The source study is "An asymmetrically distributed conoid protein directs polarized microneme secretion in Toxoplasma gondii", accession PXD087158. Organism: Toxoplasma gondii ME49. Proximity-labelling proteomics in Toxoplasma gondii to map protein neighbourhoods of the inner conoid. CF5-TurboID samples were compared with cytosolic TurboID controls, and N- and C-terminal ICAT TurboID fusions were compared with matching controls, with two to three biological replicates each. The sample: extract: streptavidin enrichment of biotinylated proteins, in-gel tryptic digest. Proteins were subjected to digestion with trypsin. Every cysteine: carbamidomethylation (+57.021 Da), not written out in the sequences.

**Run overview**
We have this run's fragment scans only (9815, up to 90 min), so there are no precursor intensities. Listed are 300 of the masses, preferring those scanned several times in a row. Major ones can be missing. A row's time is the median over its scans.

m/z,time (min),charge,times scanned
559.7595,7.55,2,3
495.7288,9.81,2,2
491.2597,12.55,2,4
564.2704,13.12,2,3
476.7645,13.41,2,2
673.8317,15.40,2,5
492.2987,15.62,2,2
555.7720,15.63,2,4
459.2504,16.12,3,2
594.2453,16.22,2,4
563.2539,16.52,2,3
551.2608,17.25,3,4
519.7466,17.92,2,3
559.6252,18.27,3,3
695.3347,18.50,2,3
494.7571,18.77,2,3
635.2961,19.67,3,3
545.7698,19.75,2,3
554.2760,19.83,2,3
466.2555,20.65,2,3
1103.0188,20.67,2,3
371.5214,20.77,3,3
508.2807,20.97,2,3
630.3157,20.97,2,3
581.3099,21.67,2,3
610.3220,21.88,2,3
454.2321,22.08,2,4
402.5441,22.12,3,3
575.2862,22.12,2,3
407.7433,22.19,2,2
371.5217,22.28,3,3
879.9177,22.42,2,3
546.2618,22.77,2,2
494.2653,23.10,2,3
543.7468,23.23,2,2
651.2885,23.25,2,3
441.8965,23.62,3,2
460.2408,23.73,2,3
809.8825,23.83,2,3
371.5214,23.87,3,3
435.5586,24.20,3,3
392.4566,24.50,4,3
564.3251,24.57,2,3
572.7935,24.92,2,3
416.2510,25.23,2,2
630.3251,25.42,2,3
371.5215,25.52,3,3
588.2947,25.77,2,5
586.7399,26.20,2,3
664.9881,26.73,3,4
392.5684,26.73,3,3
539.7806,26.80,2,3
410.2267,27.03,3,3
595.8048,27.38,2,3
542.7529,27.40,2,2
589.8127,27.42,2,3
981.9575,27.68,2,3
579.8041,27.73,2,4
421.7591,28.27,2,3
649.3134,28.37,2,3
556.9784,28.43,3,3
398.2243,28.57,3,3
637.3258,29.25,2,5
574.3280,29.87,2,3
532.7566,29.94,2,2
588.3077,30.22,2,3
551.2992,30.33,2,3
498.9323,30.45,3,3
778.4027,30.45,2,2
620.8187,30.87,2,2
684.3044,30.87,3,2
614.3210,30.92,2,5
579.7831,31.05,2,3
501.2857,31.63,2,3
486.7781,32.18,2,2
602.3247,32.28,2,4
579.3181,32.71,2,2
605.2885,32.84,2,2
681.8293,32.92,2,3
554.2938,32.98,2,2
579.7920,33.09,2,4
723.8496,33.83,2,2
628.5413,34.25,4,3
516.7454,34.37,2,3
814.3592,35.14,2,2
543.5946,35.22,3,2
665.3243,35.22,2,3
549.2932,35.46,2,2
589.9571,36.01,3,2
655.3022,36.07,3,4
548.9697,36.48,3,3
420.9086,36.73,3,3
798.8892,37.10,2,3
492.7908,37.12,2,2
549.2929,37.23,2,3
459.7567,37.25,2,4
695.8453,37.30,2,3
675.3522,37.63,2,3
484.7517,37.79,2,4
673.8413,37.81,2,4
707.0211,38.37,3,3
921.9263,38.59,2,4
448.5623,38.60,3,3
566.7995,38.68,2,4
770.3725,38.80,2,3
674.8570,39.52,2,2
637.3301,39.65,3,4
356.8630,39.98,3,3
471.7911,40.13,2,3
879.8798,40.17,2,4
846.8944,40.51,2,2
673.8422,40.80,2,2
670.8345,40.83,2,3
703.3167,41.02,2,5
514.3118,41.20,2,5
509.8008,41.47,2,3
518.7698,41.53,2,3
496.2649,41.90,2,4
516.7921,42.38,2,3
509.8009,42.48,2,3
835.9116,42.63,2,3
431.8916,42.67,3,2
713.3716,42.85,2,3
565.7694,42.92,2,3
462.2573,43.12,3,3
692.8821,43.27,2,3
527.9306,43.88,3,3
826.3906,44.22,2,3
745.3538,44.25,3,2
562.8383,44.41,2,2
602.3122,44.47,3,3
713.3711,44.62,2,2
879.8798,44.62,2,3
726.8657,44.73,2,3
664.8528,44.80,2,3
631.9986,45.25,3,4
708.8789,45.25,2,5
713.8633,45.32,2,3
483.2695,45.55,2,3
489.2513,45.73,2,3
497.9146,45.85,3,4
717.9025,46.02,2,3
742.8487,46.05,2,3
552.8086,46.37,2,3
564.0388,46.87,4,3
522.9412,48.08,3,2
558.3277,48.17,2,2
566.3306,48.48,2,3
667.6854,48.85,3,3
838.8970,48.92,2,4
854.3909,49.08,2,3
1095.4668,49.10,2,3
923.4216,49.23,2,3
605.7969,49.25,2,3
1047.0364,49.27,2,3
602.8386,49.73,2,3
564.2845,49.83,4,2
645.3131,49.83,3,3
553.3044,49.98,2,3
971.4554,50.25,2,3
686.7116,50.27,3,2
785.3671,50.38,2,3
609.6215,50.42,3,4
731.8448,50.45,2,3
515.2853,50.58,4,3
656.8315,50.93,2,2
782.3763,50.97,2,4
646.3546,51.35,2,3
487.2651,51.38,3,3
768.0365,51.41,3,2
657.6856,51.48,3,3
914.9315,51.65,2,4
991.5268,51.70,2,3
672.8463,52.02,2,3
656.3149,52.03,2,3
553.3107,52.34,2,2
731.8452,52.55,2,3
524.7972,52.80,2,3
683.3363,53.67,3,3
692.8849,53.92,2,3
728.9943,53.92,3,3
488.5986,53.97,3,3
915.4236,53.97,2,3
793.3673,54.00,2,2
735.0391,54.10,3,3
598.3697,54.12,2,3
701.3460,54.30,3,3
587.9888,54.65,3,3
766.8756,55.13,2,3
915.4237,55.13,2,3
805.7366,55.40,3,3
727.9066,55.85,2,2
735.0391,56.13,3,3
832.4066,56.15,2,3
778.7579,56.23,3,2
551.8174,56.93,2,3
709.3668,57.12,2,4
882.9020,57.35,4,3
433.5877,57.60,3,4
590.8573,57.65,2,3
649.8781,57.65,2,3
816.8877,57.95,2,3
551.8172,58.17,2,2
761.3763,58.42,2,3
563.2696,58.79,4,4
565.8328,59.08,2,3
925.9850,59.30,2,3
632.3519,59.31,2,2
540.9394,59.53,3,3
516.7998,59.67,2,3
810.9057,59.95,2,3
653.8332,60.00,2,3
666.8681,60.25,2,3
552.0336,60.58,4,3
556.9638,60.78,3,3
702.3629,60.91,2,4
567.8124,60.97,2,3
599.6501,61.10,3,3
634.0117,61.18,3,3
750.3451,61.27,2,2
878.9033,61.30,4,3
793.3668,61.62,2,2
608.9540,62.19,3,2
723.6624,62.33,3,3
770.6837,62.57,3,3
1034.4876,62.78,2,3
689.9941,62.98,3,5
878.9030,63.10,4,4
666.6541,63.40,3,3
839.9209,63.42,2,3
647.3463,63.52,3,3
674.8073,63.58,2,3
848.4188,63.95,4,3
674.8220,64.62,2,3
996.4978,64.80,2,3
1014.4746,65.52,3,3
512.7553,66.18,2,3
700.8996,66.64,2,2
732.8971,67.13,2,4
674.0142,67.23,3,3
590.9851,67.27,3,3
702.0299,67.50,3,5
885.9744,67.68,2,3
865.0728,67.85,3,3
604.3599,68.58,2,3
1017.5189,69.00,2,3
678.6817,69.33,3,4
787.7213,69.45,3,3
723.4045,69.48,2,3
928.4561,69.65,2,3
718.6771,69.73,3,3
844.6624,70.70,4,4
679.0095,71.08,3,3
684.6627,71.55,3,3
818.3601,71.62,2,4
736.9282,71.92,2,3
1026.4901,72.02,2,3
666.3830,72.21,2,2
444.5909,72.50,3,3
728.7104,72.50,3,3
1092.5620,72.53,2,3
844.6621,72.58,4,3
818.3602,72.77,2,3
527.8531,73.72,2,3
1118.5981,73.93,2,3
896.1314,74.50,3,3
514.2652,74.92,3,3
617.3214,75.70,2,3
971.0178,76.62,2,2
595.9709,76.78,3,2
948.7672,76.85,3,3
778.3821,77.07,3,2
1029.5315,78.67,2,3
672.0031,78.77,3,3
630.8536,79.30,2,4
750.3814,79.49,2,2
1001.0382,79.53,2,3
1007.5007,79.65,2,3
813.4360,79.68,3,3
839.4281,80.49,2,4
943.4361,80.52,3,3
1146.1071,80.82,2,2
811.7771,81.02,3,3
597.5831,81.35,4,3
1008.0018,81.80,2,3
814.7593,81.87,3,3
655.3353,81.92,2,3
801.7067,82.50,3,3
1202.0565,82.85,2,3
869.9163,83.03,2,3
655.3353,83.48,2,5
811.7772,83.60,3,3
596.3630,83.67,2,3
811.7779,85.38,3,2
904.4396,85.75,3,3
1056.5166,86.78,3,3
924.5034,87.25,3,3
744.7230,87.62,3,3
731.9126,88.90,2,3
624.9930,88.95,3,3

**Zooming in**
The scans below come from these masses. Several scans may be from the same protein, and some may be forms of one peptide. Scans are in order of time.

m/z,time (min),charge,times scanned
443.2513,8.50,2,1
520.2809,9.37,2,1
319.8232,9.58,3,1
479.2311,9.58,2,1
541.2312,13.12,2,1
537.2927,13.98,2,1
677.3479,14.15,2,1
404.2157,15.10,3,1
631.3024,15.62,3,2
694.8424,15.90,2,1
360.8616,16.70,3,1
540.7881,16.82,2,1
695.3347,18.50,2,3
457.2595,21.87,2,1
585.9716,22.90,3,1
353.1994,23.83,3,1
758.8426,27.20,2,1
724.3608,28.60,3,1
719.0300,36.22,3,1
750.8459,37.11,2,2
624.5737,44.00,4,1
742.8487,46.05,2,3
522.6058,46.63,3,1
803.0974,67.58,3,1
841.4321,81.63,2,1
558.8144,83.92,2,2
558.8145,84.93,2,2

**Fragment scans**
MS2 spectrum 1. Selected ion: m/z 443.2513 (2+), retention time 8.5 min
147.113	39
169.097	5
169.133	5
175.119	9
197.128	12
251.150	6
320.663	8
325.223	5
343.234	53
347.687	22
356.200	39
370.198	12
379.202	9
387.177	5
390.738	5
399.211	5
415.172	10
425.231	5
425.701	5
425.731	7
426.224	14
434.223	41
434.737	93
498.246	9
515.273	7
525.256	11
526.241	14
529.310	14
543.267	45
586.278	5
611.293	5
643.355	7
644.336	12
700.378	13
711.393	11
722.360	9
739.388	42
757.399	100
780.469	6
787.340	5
Likeliest peptide: KGGYHPVK, almost certain, 99%
Peak assignments: 147.11 y1; 343.23 y3; 643.36 y5; 700.38 y6; 757.40 y7; 379.20 y7 2+; 543.27 b5; 320.66 b6 2+; 739.39 b7; 370.20 b7 2+; 325.22 y3-H2O; 169.10 b2-NH3; 525.26 b5-H2O; 526.24 b5-NH3; 722.36 b7-NH3; 515.27 a5; 711.39 a7; 434.74 prec-NH3 2+; 169.13 int(PV-CO); 197.13 int(PV); 415.17 int(GGYH)

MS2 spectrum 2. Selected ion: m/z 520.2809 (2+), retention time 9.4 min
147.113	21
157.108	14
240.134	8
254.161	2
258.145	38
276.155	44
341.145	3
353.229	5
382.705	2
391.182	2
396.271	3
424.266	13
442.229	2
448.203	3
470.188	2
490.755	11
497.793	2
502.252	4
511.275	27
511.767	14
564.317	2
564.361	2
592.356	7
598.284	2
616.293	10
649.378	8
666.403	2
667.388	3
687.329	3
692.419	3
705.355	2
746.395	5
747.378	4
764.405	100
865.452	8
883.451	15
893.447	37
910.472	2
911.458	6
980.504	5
Likeliest peptide: RPVAPAGDEK, almost certain, 99%
Peak assignments: 147.11 y1; 276.16 y2; 391.18 y3; 448.20 y4; 616.29 y6; 687.33 y7; 883.45 y9; 442.23 y9 2+; 254.16 b2; 353.23 b3; 424.27 b4; 592.36 b6; 649.38 b7; 764.41 b8; 382.71 b8 2+; 893.45 b9; 258.15 y2-H2O; 598.28 y6-H2O; 746.40 b8-H2O; 747.38 b8-NH3; 396.27 a4; 564.36 a6; 865.45 a9; 511.28 prec-H2O 2+; 511.77 prec-NH3 2+; 240.13 int(APA); 341.15 int(PAGD); 470.19 int(PAGDE)

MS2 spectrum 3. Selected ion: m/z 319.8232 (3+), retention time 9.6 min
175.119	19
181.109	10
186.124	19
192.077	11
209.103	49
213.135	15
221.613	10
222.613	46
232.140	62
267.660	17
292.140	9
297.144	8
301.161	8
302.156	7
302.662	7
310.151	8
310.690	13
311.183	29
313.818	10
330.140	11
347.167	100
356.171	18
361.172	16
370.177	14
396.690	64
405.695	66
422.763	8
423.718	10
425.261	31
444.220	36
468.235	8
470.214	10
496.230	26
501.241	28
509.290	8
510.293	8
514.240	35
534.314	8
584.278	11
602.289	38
Likeliest peptide: FAHTGPN[+0.9840]GR, almost certain, 99%
Peak assignments: 175.12 y1; 232.14 y2; 347.17 y3; 444.22 y4; 222.61 y4 2+; 501.24 y5; 602.29 y6; 370.18 y7 2+; 405.70 y8 2+; 356.17 b3; 514.24 b5; 330.14 y3-NH3; 584.28 y6-H2O; 361.17 y7-H2O 2+; 396.69 y8-H2O 2+; 496.23 b5-H2O; 297.14 b6-H2O 2+; 313.82 prec-H2O 3+; 181.11 int(AH-CO); 209.10 int(AH); 292.14 int(AHT-H2O); 310.15 int(AHT)

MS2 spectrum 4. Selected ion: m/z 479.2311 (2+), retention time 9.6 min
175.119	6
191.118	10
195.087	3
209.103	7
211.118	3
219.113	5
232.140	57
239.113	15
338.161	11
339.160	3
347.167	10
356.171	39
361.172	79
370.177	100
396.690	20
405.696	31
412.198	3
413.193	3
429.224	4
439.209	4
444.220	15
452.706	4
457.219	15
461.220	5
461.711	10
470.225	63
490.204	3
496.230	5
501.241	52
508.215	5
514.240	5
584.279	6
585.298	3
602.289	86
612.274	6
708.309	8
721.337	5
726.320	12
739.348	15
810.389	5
The same neutral mass as scan 3, at another charge and at about the same time. The peaks in common include that scan's y1, y2, y3, y4, y5, y6, y7 2+ and y8 2+.
Likeliest peptide: FAHTGPN[+0.9840]GR, almost certain, 99%
Peak assignments: 175.12 y1; 232.14 y2; 347.17 y3; 444.22 y4; 501.24 y5; 602.29 y6; 739.35 y7; 370.18 y7 2+; 810.39 y8; 405.70 y8 2+; 219.11 b2; 356.17 b3; 457.22 b4; 514.24 b5; 726.32 b7; 584.28 y6-H2O; 721.34 y7-H2O; 361.17 y7-H2O 2+; 396.69 y8-H2O 2+; 338.16 b3-H2O; 439.21 b4-H2O; 496.23 b5-H2O; 708.31 b7-H2O; 191.12 a2; 429.22 a4; 470.23 prec-H2O 2+; 209.10 int(AH); 211.12 int(HT-CO); 239.11 int(HT)

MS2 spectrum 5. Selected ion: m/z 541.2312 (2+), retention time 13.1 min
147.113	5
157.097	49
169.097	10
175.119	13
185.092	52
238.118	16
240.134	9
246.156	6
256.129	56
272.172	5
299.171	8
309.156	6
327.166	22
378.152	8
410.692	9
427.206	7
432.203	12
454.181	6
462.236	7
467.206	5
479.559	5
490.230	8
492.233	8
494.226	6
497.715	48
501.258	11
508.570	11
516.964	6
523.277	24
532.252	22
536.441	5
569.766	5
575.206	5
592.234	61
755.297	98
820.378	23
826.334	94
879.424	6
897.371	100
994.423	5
Likeliest peptide: SPAAYCCPR, almost certain, 99%
Peak assignments: 175.12 y1; 272.17 y2; 432.20 y3; 592.23 y4; 755.30 y5; 378.15 y5 2+; 826.33 y6; 897.37 y7; 994.42 y8; 497.72 y8 2+; 185.09 b2; 256.13 b3; 327.17 b4; 490.23 b5; 575.21 y4-NH3; 238.12 b3-H2O; 309.16 b4-H2O; 157.10 a2; 299.17 a4; 462.24 a5; 169.10 int(PA); 240.13 int(PAA)

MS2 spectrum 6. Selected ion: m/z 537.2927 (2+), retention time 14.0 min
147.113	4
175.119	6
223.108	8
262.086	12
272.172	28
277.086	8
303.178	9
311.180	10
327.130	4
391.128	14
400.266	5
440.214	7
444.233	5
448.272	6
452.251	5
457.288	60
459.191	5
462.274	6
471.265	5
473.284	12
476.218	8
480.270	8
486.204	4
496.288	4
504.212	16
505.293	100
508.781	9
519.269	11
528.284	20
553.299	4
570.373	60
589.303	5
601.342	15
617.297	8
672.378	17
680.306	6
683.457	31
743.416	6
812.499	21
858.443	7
Likeliest peptide: GGM[+15.9949]ELLGKPR, almost certain, 99%
Peak assignments: 175.12 y1; 272.17 y2; 400.27 y3; 457.29 y4; 570.37 y5; 683.46 y6; 812.50 y7; 480.27 y8 2+; 508.78 y9 2+; 262.09 b3; 391.13 b4; 504.21 b5; 617.30 b6; 448.27 y8-CH4SO 2+; 471.27 y8-H2O 2+; 327.13 b4-CH4SO; 440.21 b5-CH4SO; 486.20 b5-H2O; 553.30 b6-CH4SO; 476.22 a5; 589.30 a6; 505.29 prec-CH4SO 2+; 528.28 prec-H2O 2+; 277.09 int(M[+15.9949]E)
Probably co-isolated: GASDAAQGIGAR, 2+, precursor 537.27. Ions: 303.18 y3; 473.28 y5; 601.34 y6; 672.38 y7; 743.42 y8; 858.44 y9

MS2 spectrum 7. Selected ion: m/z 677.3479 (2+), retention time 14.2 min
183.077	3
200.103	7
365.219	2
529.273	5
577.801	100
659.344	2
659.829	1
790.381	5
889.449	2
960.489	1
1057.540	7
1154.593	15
Likeliest peptide: AQPPAVGQSSAAGGR, highly likely, 90%
Peak assignments: 790.38 y9; 889.45 y10; 960.49 y11; 1057.54 y12; 529.27 y12 2+; 1154.59 y13; 577.80 y13 2+; 200.10 b2; 183.08 b2-NH3; 365.22 int(PPAV)

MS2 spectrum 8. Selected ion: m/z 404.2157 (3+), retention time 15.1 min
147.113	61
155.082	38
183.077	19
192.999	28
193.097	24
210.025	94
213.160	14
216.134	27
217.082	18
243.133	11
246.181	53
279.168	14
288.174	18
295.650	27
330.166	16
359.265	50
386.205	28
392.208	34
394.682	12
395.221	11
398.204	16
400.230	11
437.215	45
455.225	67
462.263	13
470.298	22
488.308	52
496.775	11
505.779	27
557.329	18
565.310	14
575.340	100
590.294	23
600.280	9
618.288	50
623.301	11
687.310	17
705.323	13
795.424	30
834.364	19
Likeliest peptide: EASKGYSEIVK, almost certain, 99%
Peak assignments: 147.11 y1; 246.18 y2; 359.27 y3; 488.31 y4; 575.34 y5; 288.17 y5 2+; 795.42 y7; 462.26 y8 2+; 505.78 y9 2+; 470.30 y4-H2O; 557.33 y5-H2O; 279.17 y5-H2O 2+; 496.78 y9-H2O 2+; 183.08 b2-H2O; 455.23 b5-H2O; 618.29 b6-H2O; 705.32 b7-H2O; 834.36 b8-H2O; 213.16 int(IV); 216.13 int(SK); 217.08 int(SE); 243.13 int(EI); 330.17 int(SEI)

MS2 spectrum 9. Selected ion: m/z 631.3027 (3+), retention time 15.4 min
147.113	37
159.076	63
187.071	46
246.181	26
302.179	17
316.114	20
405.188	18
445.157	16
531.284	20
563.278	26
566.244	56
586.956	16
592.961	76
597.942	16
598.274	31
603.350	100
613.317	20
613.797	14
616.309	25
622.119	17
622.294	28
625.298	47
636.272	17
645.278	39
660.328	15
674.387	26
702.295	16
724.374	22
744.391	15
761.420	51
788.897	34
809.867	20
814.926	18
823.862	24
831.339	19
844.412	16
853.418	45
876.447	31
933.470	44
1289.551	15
Likeliest peptide: DAEEKEEKGDSAPPYVK, almost certain, 99%
Peak assignments: 147.11 y1; 246.18 y2; 603.35 y5; 302.18 y5 2+; 674.39 y6; 761.42 y7; 876.45 y8; 933.47 y9; 531.28 y10 2+; 660.33 y12 2+; 724.37 y13 2+; 788.90 y14 2+; 853.42 y15 2+; 592.96 y16 3+; 187.07 b2; 316.11 b3; 445.16 b4; 702.30 b6; 831.34 b7; 566.24 b10 2+; 1289.55 b12; 645.28 b12 2+; 823.86 b15 2+; 744.39 y7-NH3; 844.41 y15-H2O 2+; 636.27 b12-H2O 2+; 159.08 a2; 625.30 prec-H2O 3+

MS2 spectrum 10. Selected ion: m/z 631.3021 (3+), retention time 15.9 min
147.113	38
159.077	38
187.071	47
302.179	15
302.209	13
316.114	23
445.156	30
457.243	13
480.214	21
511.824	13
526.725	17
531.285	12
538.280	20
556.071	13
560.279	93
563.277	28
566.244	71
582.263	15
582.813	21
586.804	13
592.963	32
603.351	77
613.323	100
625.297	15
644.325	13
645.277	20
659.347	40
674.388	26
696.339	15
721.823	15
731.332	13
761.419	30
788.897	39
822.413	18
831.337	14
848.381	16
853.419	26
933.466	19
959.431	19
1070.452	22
The same precursor as scan 9 and at about the same time. The peaks in common include scan 9's y5 2+, y6, y7, y9, y10 2+, y14 2+, y15 2+ and y16 3+.
Likeliest peptide: DAEEKEEKGDSAPPYVK, almost certain, 99%
Peak assignments: 147.11 y1; 603.35 y5; 302.18 y5 2+; 674.39 y6; 761.42 y7; 933.47 y9; 531.29 y10 2+; 788.90 y14 2+; 853.42 y15 2+; 592.96 y16 3+; 187.07 b2; 316.11 b3; 445.16 b4; 831.34 b7; 959.43 b8; 566.24 b10 2+; 645.28 b12 2+; 586.80 y11-H2O 2+; 159.08 a2; 625.30 prec-H2O 3+; 457.24 int(PPYV)

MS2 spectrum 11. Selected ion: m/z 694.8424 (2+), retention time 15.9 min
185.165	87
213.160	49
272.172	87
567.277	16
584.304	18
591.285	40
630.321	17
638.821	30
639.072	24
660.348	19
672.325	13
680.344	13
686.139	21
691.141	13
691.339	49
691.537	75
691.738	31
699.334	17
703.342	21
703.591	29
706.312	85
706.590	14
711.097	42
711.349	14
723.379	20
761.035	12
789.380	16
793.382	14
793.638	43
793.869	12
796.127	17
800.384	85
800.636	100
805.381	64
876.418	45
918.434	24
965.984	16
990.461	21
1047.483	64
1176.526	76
Likeliest peptide: LVEGNAVDTNNSR, almost certain, 99%
Peak assignments: 591.29 y5; 706.31 y6; 805.38 y7; 876.42 y8; 990.46 y9; 1047.48 y10; 1176.53 y11; 213.16 b2; 584.30 b6; 567.28 b6-NH3; 185.17 a2

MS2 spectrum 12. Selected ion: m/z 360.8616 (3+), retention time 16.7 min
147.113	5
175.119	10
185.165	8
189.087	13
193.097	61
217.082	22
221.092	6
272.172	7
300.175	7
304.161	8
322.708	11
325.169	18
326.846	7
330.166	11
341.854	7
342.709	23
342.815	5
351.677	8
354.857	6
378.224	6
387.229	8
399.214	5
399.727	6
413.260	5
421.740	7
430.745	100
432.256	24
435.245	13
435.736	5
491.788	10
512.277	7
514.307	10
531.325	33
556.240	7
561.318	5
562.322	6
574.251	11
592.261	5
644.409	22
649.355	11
Likeliest peptide: GYSEIVKER, almost certain, 99%
Peak assignments: 175.12 y1; 304.16 y2; 432.26 y3; 531.33 y4; 644.41 y5; 322.71 y5 2+; 387.23 y6 2+; 430.75 y7 2+; 512.28 y8 2+; 341.85 y8 3+; 221.09 b2; 378.22 y6-H2O 2+; 421.74 y7-H2O 2+; 193.10 a2; 354.86 prec-H2O 3+; 189.09 int(SE-CO); 217.08 int(SE); 330.17 int(SEI)

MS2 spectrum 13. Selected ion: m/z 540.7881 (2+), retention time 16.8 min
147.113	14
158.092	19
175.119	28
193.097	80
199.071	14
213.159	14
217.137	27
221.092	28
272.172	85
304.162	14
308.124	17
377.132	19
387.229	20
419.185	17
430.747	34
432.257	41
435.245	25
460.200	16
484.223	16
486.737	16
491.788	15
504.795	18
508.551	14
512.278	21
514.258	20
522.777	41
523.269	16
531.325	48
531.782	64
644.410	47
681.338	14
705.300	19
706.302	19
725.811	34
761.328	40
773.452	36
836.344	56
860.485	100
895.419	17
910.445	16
Same neutral mass as scan 12, at another charge and at about the same time. Recurring here: scan 12's y1, y2, y3, y4, y5, y6 2+, y7 2+ and y8 2+.
Likeliest peptide: GYSEIVKER, almost certain, 99%
Peak assignments: 175.12 y1; 304.16 y2; 432.26 y3; 531.33 y4; 644.41 y5; 773.45 y6; 387.23 y6 2+; 860.49 y7; 430.75 y7 2+; 512.28 y8 2+; 221.09 b2; 308.12 b3; 158.09 y1-NH3; 193.10 a2; 531.78 prec-H2O 2+; 213.16 int(IV)

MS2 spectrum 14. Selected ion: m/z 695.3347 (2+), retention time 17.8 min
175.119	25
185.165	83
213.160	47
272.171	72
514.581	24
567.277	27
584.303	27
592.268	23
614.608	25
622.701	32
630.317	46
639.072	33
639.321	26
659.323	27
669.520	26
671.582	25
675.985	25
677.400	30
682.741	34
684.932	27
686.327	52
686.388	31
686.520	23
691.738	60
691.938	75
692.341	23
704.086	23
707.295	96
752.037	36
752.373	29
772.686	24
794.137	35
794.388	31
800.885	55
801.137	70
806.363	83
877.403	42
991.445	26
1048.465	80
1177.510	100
Relative to scan 11, this peptide measures about 0.98 Da heavier. Shared peaks include that scan's b2 and b6. Shifted by that mass: scan 11's y5 to 592.27, y6 to 707.30, y7 to 806.36, y8 to 877.40, y9 to 991.45.
Likeliest peptide: LVEGNAVDTN[+0.9840]NSR, more likely than not, 70%; else LVEGNAVDTNN[+0.9840]SR, less likely, 25%
These differ only in where the modification sits.
Peak assignments for the leading candidate: 175.12 y1; 592.27 y5; 707.30 y6; 806.36 y7; 877.40 y8; 991.45 y9; 1048.47 y10; 1177.51 y11; 213.16 b2; 584.30 b6; 567.28 b6-NH3; 185.17 a2; 686.33 prec-H2O 2+

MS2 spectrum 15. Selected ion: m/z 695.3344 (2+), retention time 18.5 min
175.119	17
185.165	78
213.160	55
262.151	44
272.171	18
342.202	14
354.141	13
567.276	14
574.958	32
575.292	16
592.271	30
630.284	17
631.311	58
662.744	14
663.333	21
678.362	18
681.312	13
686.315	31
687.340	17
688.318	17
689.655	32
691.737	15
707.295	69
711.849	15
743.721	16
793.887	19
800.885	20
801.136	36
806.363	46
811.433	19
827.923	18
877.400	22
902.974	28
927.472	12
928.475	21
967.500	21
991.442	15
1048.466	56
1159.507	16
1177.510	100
Relative to scan 11, this peptide measures about 0.98 Da heavier. The peaks in common include that scan's b2. Shifted by that mass: that scan's y5 to 592.27, y6 to 707.30, y7 to 806.36, y8 to 877.40, y9 to 991.44.
Likeliest peptide: LVEGNAVDTNN[+0.9840]SR, highly likely, 95%
Peak assignments: 175.12 y1; 262.15 y2; 592.27 y5; 707.30 y6; 806.36 y7; 877.40 y8; 991.44 y9; 1048.47 y10; 1177.51 y11; 213.16 b2; 342.20 b3; 1159.51 y11-H2O; 630.28 y12-NH3 2+; 567.28 b6-NH3; 185.17 a2

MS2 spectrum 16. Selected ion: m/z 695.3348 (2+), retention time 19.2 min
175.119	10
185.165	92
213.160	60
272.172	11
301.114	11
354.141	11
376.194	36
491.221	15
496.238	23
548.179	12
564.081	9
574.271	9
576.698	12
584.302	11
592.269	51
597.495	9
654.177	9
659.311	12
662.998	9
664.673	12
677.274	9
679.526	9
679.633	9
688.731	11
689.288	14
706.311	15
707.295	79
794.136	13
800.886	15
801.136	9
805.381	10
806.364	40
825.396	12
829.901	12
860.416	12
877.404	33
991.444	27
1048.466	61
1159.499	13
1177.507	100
The same precursor as scan 15. A modification may sit on another residue here, which would move the fragments between the two sites. Shared peaks include scan 15's y1, y5, y6, y7, y8, y9, y10 and y11.
Likeliest peptide: LVEGNAVDTN[+0.9840]NSR, almost certain, 98%
Peak assignments: 175.12 y1; 376.19 y3; 491.22 y4; 592.27 y5; 707.30 y6; 806.36 y7; 877.40 y8; 991.44 y9; 1048.47 y10; 1177.51 y11; 213.16 b2; 584.30 b6; 689.29 y6-H2O; 1159.50 y11-H2O; 496.24 b5-NH3; 185.17 a2; 301.11 int(EGN)

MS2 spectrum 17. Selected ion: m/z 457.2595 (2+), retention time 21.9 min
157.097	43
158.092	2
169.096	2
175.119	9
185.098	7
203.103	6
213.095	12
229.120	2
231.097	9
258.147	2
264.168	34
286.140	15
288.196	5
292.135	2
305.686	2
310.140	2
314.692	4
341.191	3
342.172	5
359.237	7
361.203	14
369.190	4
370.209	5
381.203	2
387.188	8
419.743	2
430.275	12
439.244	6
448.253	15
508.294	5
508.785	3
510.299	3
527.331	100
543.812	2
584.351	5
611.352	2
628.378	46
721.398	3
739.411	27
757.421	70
Likeliest peptide: GVETPAAIR, almost certain, 99%
Peak assignments: 175.12 y1; 359.24 y3; 430.28 y4; 527.33 y5; 264.17 y5 2+; 628.38 y6; 314.69 y6 2+; 757.42 y7; 157.10 b2; 286.14 b3; 387.19 b4; 158.09 y1-NH3; 510.30 y5-NH3; 611.35 y6-NH3; 305.69 y6-H2O 2+; 370.21 y7-H2O 2+; 419.74 y8-H2O 2+; 258.15 a3; 448.25 prec-H2O 2+; 169.10 int(PA); 203.10 int(ET-CO); 229.12 int(VE); 231.10 int(ET)

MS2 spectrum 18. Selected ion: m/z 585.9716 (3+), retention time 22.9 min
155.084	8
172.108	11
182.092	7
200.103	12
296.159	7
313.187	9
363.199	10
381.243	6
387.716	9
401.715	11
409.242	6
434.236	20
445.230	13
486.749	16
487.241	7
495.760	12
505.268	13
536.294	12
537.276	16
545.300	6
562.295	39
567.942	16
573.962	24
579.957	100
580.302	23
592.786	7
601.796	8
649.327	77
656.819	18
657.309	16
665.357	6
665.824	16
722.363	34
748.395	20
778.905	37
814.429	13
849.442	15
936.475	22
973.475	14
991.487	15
Likeliest peptide: QALLQEHSTVSGAATSR, almost certain, 99%
Peak assignments: 363.20 y3; 434.24 y4; 505.27 y5; 562.30 y6; 649.33 y7; 748.40 y8; 849.44 y9; 936.48 y10; 537.28 y11 2+; 601.80 y12 2+; 665.82 y13 2+; 722.36 y14 2+; 778.91 y15 2+; 814.43 y16 2+; 200.10 b2; 313.19 b3; 592.79 y12-H2O 2+; 656.82 y13-H2O 2+; 657.31 y13-NH3 2+; 182.09 b2-H2O; 296.16 b3-NH3; 409.24 b4-NH3; 665.36 b6-H2O; 401.72 b7-H2O 2+; 445.23 b8-H2O 2+; 991.49 b9-NH3; 172.11 a2

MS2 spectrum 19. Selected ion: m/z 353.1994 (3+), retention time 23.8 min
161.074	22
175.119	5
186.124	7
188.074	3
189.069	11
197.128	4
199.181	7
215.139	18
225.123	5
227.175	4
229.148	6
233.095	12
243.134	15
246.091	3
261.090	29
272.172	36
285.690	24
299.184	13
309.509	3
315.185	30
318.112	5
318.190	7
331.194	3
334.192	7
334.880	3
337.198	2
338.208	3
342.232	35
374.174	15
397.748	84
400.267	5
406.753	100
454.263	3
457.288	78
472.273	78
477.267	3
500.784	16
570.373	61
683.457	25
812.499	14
Relative to scan 6, this peptide measures about 15.99 Da lighter. The peaks in common include that scan's y1, y2, y3, y4, y5, y6 and y7. Moved by the same mass, divided by the ion's charge: that scan's b3 to 246.09, y8 2+ to 472.27, y9 2+ to 500.78.
Likeliest peptide: GGMELLGKPR, almost certain, 99%
Peak assignments: 175.12 y1; 272.17 y2; 400.27 y3; 457.29 y4; 229.15 y4 2+; 570.37 y5; 285.69 y5 2+; 683.46 y6; 342.23 y6 2+; 812.50 y7; 406.75 y7 2+; 472.27 y8 2+; 315.19 y8 3+; 500.78 y9 2+; 334.19 y9 3+; 246.09 b3; 397.75 y7-H2O 2+; 161.07 int(GM-CO); 186.12 int(GK); 189.07 int(GM); 199.18 int(LL-CO); 215.14 int(EL-CO); 225.12 int(EL-H2O); 227.18 int(LL); 233.10 int(ME-CO); 243.13 int(EL); 261.09 int(ME); 318.11 int(GME); 374.17 int(MEL)

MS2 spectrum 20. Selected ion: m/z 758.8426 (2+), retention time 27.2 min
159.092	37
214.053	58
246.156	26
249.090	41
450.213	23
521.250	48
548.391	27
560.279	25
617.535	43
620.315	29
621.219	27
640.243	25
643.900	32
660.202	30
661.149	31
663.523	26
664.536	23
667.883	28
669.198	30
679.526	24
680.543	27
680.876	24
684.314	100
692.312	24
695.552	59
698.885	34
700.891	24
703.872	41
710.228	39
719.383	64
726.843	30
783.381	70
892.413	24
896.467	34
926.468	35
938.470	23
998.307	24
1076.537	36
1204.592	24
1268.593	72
Likeliest peptide: TM[+15.9949]QDEIVYAQM[+15.9949]R, almost certain, 99%
Peak assignments: 450.21 y3; 521.25 y4; 684.31 y5; 783.38 y6; 896.47 y7; 1268.59 y10; 249.09 b2; 621.22 b5; 620.32 y5-CH4SO; 719.38 y6-CH4SO; 1076.54 y9-CH4SO; 1204.59 y10-CH4SO; 726.84 prec-CH4SO 2+

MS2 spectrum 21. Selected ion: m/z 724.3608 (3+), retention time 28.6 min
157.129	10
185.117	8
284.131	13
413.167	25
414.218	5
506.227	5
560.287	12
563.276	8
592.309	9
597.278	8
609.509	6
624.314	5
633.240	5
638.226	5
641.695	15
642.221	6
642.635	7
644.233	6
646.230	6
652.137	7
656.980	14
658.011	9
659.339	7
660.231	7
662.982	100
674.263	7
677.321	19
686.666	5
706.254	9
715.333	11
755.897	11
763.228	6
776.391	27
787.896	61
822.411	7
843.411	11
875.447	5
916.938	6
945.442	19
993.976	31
Likeliest peptide: LAPGEEPPKEM[+15.9949]TVVNTTEGR, highly likely, 90%
Peak assignments: 563.28 y5; 677.32 y6; 776.39 y7; 875.45 y8; 787.90 y14 2+; 916.94 y16 2+; 945.44 y17 2+; 993.98 y18 2+; 662.98 y18 3+; 686.67 y19 3+; 755.90 y14-CH4SO 2+; 843.41 y15-H2O 2+; 413.17 int(PGEE); 506.23 int(KEM[+15.9949]T)

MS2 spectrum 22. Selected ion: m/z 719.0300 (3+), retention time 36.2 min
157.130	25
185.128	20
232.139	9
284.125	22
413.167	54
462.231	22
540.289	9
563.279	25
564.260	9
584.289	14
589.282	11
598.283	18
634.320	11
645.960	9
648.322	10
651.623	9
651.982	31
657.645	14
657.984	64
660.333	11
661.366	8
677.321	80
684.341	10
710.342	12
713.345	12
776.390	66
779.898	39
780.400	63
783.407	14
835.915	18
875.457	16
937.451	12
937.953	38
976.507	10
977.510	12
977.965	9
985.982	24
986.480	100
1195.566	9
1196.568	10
Relative to scan 21, this peptide measures about 15.99 Da lighter. Recurring here: scan 21's y5, y6, y7 and y8. Shifted by that mass, divided by the ion's charge: scan 21's y14 2+ to 779.90, y17 2+ to 937.45, y18 2+ to 985.98.
Likeliest peptide: LAPGEEPPKEMTVVNTTEGR, almost certain, 99%
Peak assignments: 232.14 y2; 462.23 y4; 563.28 y5; 677.32 y6; 776.39 y7; 875.46 y8; 976.51 y9; 779.90 y14 2+; 937.45 y17 2+; 985.98 y18 2+; 185.13 b2; 713.35 prec-NH3 3+; 284.13 int(PGE); 413.17 int(PGEE); 684.34 int(PPKEMT); 780.40 y14 2+ isotope; 977.51 y9 isotope

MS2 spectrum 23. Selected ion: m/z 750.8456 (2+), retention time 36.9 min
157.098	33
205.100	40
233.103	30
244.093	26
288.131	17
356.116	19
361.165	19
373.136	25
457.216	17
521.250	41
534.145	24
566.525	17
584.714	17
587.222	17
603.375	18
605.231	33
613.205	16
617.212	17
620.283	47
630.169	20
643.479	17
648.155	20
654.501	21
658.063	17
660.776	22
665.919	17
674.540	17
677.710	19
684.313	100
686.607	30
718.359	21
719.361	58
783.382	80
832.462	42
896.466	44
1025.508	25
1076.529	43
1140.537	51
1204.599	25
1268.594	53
Against scan 20, the neutral mass is about 15.99 Da lighter. Recurring here: that scan's y4, y5, y6, y7 and y10.
Likeliest peptide: TMQDEIVYAQM[+15.9949]R, almost certain, 99%
Peak assignments: 521.25 y4; 684.31 y5; 783.38 y6; 896.47 y7; 1025.51 y8; 1140.54 y9; 1268.59 y10; 832.46 y7-CH4SO; 1204.60 y10-CH4SO; 205.10 a2; 373.14 int(QDE)

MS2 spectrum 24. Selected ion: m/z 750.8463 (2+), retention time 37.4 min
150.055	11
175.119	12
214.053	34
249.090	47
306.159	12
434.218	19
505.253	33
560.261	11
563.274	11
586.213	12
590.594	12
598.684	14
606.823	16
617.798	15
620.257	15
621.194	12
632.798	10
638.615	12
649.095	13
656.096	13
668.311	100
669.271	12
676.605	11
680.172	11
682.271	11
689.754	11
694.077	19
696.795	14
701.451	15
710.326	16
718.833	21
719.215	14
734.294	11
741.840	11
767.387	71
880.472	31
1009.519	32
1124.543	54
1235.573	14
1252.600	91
Against scan 20, this peptide measures about 15.99 Da lighter. The peaks in common include scan 20's b2. Moved by the same mass: that scan's y3 to 434.22, y4 to 505.25, y6 to 767.39, y7 to 880.47, y10 to 1252.60.
Likeliest peptide: TM[+15.9949]QDEIVYAQMR, almost certain, 99%
Peak assignments: 175.12 y1; 306.16 y2; 434.22 y3; 505.25 y4; 767.39 y6; 880.47 y7; 1009.52 y8; 1124.54 y9; 1252.60 y10; 249.09 b2; 1235.57 y10-NH3; 617.80 y10-H2O 2+; 741.84 prec-H2O 2+

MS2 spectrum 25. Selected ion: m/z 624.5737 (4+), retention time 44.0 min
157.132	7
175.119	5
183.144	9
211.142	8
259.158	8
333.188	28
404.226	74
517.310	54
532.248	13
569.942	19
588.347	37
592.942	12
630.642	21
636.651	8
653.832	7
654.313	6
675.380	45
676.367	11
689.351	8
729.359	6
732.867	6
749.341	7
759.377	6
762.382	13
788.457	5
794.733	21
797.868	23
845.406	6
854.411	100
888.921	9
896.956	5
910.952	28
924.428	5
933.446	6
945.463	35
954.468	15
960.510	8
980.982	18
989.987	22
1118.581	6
Likeliest peptide: LPVSARPSMTEHASAGDISALASAR, almost certain, 99%
Peak assignments: 175.12 y1; 333.19 y3; 404.23 y4; 517.31 y5; 259.16 y5 2+; 588.35 y6; 675.38 y7; 788.46 y8; 960.51 y10; 1118.58 y12; 729.36 y22 3+; 762.38 y23 3+; 794.73 y24 3+; 211.14 b2; 653.83 b12 2+; 689.35 b13 2+; 732.87 b14 2+; 854.41 b17 2+; 569.94 b17 3+; 910.95 b18 2+; 954.47 b19 2+; 636.65 b19 3+; 989.99 b20 2+; 759.38 b15-H2O 2+; 845.41 b17-H2O 2+; 945.46 b19-H2O 2+; 980.98 b20-H2O 2+

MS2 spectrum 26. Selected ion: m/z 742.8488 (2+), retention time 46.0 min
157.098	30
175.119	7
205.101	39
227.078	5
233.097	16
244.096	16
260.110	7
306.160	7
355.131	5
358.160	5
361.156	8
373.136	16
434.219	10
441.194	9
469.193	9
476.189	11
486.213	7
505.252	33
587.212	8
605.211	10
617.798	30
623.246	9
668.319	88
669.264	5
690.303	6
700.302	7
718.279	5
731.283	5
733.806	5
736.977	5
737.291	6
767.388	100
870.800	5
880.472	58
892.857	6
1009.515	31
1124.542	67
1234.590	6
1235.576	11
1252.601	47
Compared with scan 23, the neutral mass is about 15.99 Da lighter. Moved by the same mass: that scan's y4 to 505.25, y5 to 668.32, y6 to 767.39, y7 to 880.47, y8 to 1009.52.
Likeliest peptide: TMQDEIVYAQMR, almost certain, 99%
Peak assignments: 175.12 y1; 306.16 y2; 434.22 y3; 505.25 y4; 668.32 y5; 767.39 y6; 880.47 y7; 1009.52 y8; 1124.54 y9; 1252.60 y10; 233.10 b2; 361.16 b3; 1234.59 y10-H2O; 1235.58 y10-NH3; 617.80 y10-H2O 2+; 587.21 b5-H2O; 700.30 b6-H2O; 205.10 a2; 244.10 int(QD); 358.16 int(DEI); 373.14 int(QDE)

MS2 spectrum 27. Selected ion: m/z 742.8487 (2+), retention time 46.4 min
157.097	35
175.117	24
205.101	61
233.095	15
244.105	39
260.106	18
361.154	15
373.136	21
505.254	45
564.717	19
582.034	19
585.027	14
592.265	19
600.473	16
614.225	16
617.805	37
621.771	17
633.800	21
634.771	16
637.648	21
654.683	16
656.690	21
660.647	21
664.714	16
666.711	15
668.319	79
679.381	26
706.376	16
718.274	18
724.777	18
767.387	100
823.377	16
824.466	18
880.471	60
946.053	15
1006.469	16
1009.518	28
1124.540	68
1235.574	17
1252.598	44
Same precursor as scan 26 and at about the same time. Shared peaks include that scan's y1, y4, y5, y6, y7, y8, y9 and y10.
Likeliest peptide: TMQDEIVYAQMR, almost certain, 99%
Peak assignments: 175.12 y1; 505.25 y4; 668.32 y5; 767.39 y6; 880.47 y7; 1009.52 y8; 1124.54 y9; 1252.60 y10; 233.10 b2; 361.15 b3; 1235.57 y10-NH3; 205.10 a2; 260.11 int(MQ); 373.14 int(QDE)

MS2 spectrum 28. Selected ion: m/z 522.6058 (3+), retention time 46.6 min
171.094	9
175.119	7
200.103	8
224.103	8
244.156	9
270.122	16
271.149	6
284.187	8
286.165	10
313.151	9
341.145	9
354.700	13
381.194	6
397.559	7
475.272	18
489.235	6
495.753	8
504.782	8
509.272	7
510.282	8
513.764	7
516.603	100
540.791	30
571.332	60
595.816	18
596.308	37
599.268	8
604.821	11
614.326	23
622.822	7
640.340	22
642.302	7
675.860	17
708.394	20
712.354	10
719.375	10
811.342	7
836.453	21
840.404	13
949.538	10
Likeliest peptide: QSAAQMLQHPWLR, almost certain, 99%
Peak assignments: 175.12 y1; 571.33 y4; 708.39 y5; 354.70 y5 2+; 836.45 y6; 949.54 y7; 475.27 y7 2+; 540.79 y8 2+; 604.82 y9 2+; 640.34 y10 2+; 675.86 y11 2+; 719.38 y12 2+; 596.31 y9-NH3 2+; 341.15 b4-NH3; 840.40 b8-H2O; 489.24 b9-H2O 2+; 516.60 prec-H2O 3+; 200.10 int(AQ)

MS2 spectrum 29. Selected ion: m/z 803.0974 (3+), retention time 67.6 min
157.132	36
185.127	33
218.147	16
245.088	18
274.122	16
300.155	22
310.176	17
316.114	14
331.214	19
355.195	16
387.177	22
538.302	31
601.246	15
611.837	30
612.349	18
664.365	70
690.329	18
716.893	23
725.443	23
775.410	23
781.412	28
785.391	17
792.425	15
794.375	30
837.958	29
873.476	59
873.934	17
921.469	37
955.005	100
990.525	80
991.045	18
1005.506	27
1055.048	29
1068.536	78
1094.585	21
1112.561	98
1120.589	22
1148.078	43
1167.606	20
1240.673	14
Likeliest peptide: ICIKPLPPSSFVFEQPSAVYK, highly likely, 90%
Peak assignments: 310.18 y2; 664.37 y6; 792.43 y7; 921.47 y8; 1068.54 y9; 1167.61 y10; 274.12 b2; 612.35 b5; 725.44 b6; 1240.67 b11; 538.30 b10-H2O 2+; 611.84 b11-H2O 2+; 355.20 int(PSAV)

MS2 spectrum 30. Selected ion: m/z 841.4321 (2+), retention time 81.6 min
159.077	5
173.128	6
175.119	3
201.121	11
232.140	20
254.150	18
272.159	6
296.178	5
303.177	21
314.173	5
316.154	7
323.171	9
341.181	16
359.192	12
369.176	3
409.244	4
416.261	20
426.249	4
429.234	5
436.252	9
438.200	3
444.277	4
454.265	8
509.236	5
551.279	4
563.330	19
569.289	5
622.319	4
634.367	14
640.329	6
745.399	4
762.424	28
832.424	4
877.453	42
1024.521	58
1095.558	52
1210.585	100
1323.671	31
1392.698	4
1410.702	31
Likeliest peptide: GTLSLDAFDQAFLAGR, almost certain, 99%
Peak assignments: 175.12 y1; 232.14 y2; 303.18 y3; 416.26 y4; 563.33 y5; 634.37 y6; 762.42 y7; 877.45 y8; 1024.52 y9; 1095.56 y10; 1210.59 y11; 1323.67 y12; 1410.70 y13; 159.08 b2; 272.16 b3; 359.19 b4; 745.40 y7-NH3; 1392.70 y13-H2O; 254.15 b3-H2O; 341.18 b4-H2O; 454.27 b5-H2O; 569.29 b6-H2O; 640.33 b7-H2O; 832.42 prec-H2O 2+; 429.23 int(LSLD)

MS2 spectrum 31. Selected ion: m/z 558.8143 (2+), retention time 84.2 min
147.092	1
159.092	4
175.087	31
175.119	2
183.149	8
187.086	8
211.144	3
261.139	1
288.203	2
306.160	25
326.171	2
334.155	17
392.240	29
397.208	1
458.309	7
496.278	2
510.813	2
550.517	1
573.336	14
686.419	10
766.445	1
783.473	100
Likeliest peptide: FWPLDAVLR, almost certain, 99%
Peak assignments: 175.12 y1; 288.20 y2; 458.31 y4; 573.34 y5; 686.42 y6; 783.47 y7; 392.24 y7 2+; 334.16 b2; 766.45 y7-NH3; 306.16 a2; 183.15 int(PL-CO); 211.14 int(PL); 326.17 int(PLD); 397.21 int(PLDA); 496.28 int(PLDAV); 159.09 immonium W

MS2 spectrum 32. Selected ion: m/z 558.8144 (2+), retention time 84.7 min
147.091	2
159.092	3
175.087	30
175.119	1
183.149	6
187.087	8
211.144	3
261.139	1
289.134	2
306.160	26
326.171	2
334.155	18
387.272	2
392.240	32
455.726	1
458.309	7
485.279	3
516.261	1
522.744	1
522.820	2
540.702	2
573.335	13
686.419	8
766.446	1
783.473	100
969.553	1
Same precursor as scan 31. The peaks in common include that scan's b2, y1, y4, y5, y6, y7 and y7 2+.
Likeliest peptide: FWPLDAVLR, almost certain, 99%
Peak assignments: 175.12 y1; 387.27 y3; 458.31 y4; 573.34 y5; 686.42 y6; 783.47 y7; 392.24 y7 2+; 969.55 y8; 485.28 y8 2+; 334.16 b2; 766.45 y7-NH3; 306.16 a2; 183.15 int(PL-CO); 211.14 int(PL); 326.17 int(PLD); 159.09 immonium W

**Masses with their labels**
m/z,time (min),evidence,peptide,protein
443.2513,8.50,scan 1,KGGYHPVK,non-specific serine/threonine protein kinase (S8FAN7)
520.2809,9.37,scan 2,RPVAPAGDEK,non-specific serine/threonine protein kinase (S8FAN7)
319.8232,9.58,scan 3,FAHTGPN[+0.9840]GR,non-specific serine/threonine protein kinase (S8FAN7)
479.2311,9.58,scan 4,FAHTGPN[+0.9840]GR,non-specific serine/threonine protein kinase (S8FAN7)
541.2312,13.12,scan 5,SPAAYCCPR,non-specific serine/threonine protein kinase (S8FAN7)
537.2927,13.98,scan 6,GGM[+15.9949]ELLGKPR,non-specific serine/threonine protein kinase (S8FAN7)
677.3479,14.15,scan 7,AQPPAVGQSSAAGGR,non-specific serine/threonine protein kinase (S8FAN7)
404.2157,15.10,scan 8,EASKGYSEIVK,non-specific serine/threonine protein kinase (S8FAN7)
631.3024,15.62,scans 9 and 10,DAEEKEEKGDSAPPYVK,non-specific serine/threonine protein kinase (S8FAN7)
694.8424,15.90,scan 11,LVEGNAVDTNNSR,non-specific serine/threonine protein kinase (S8FAN7)
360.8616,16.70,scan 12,GYSEIVKER,non-specific serine/threonine protein kinase (S8FAN7)
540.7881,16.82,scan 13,GYSEIVKER,non-specific serine/threonine protein kinase (S8FAN7)
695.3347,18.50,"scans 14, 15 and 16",LVEGNAVDTN[+0.9840]NSR,non-specific serine/threonine protein kinase (S8FAN7)
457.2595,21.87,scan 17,GVETPAAIR,non-specific serine/threonine protein kinase (S8FAN7)
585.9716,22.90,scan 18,QALLQEHSTVSGAATSR,non-specific serine/threonine protein kinase (S8FAN7)
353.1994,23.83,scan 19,GGMELLGKPR,non-specific serine/threonine protein kinase (S8FAN7)
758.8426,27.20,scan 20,TM[+15.9949]QDEIVYAQM[+15.9949]R,non-specific serine/threonine protein kinase (S8FAN7)
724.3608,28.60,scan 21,LAPGEEPPKEM[+15.9949]TVVNTTEGR,non-specific serine/threonine protein kinase (S8FAN7)
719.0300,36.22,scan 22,LAPGEEPPKEMTVVNTTEGR,non-specific serine/threonine protein kinase (S8FAN7)
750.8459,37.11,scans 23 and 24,TM[+15.9949]QDEIVYAQMR,non-specific serine/threonine protein kinase (S8FAN7)
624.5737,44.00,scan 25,LPVSARPSMTEHASAGDISALASAR,non-specific serine/threonine protein kinase (S8FAN7)
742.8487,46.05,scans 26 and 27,TMQDEIVYAQMR,non-specific serine/threonine protein kinase (S8FAN7)
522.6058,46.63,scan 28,QSAAQMLQHPWLR,non-specific serine/threonine protein kinase (S8FAN7)
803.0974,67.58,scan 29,ICIKPLPPSSFVFEQPSAVYK,non-specific serine/threonine protein kinase (S8FAN7)
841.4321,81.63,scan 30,GTLSLDAFDQAFLAGR,non-specific serine/threonine protein kinase (S8FAN7)
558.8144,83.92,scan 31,FWPLDAVLR,non-specific serine/threonine protein kinase (S8FAN7)
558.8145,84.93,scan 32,FWPLDAVLR,non-specific serine/threonine protein kinase (S8FAN7)

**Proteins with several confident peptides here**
- Scans 1, 2, 3, 4, 5, 6, 7, 8, 9, 10, 11, 12, 13, 14, 15, 16, 17, 18, 19, 20, 21, 22, 23, 24, 25, 26, 27, 28, 29, 30, 31 and 32: 19 peptides of non-specific serine/threonine protein kinase (TGME49_253440, S8FAN7). These scans cover residues 91-100, 301-308, 381-406, 430-438, 615-631, 673-681, 727-736, 811-851, 963-971, 1000-1012, 1015-1026, 1246-1260, 1335-1376 and 1401-1425 of its 1763 residues.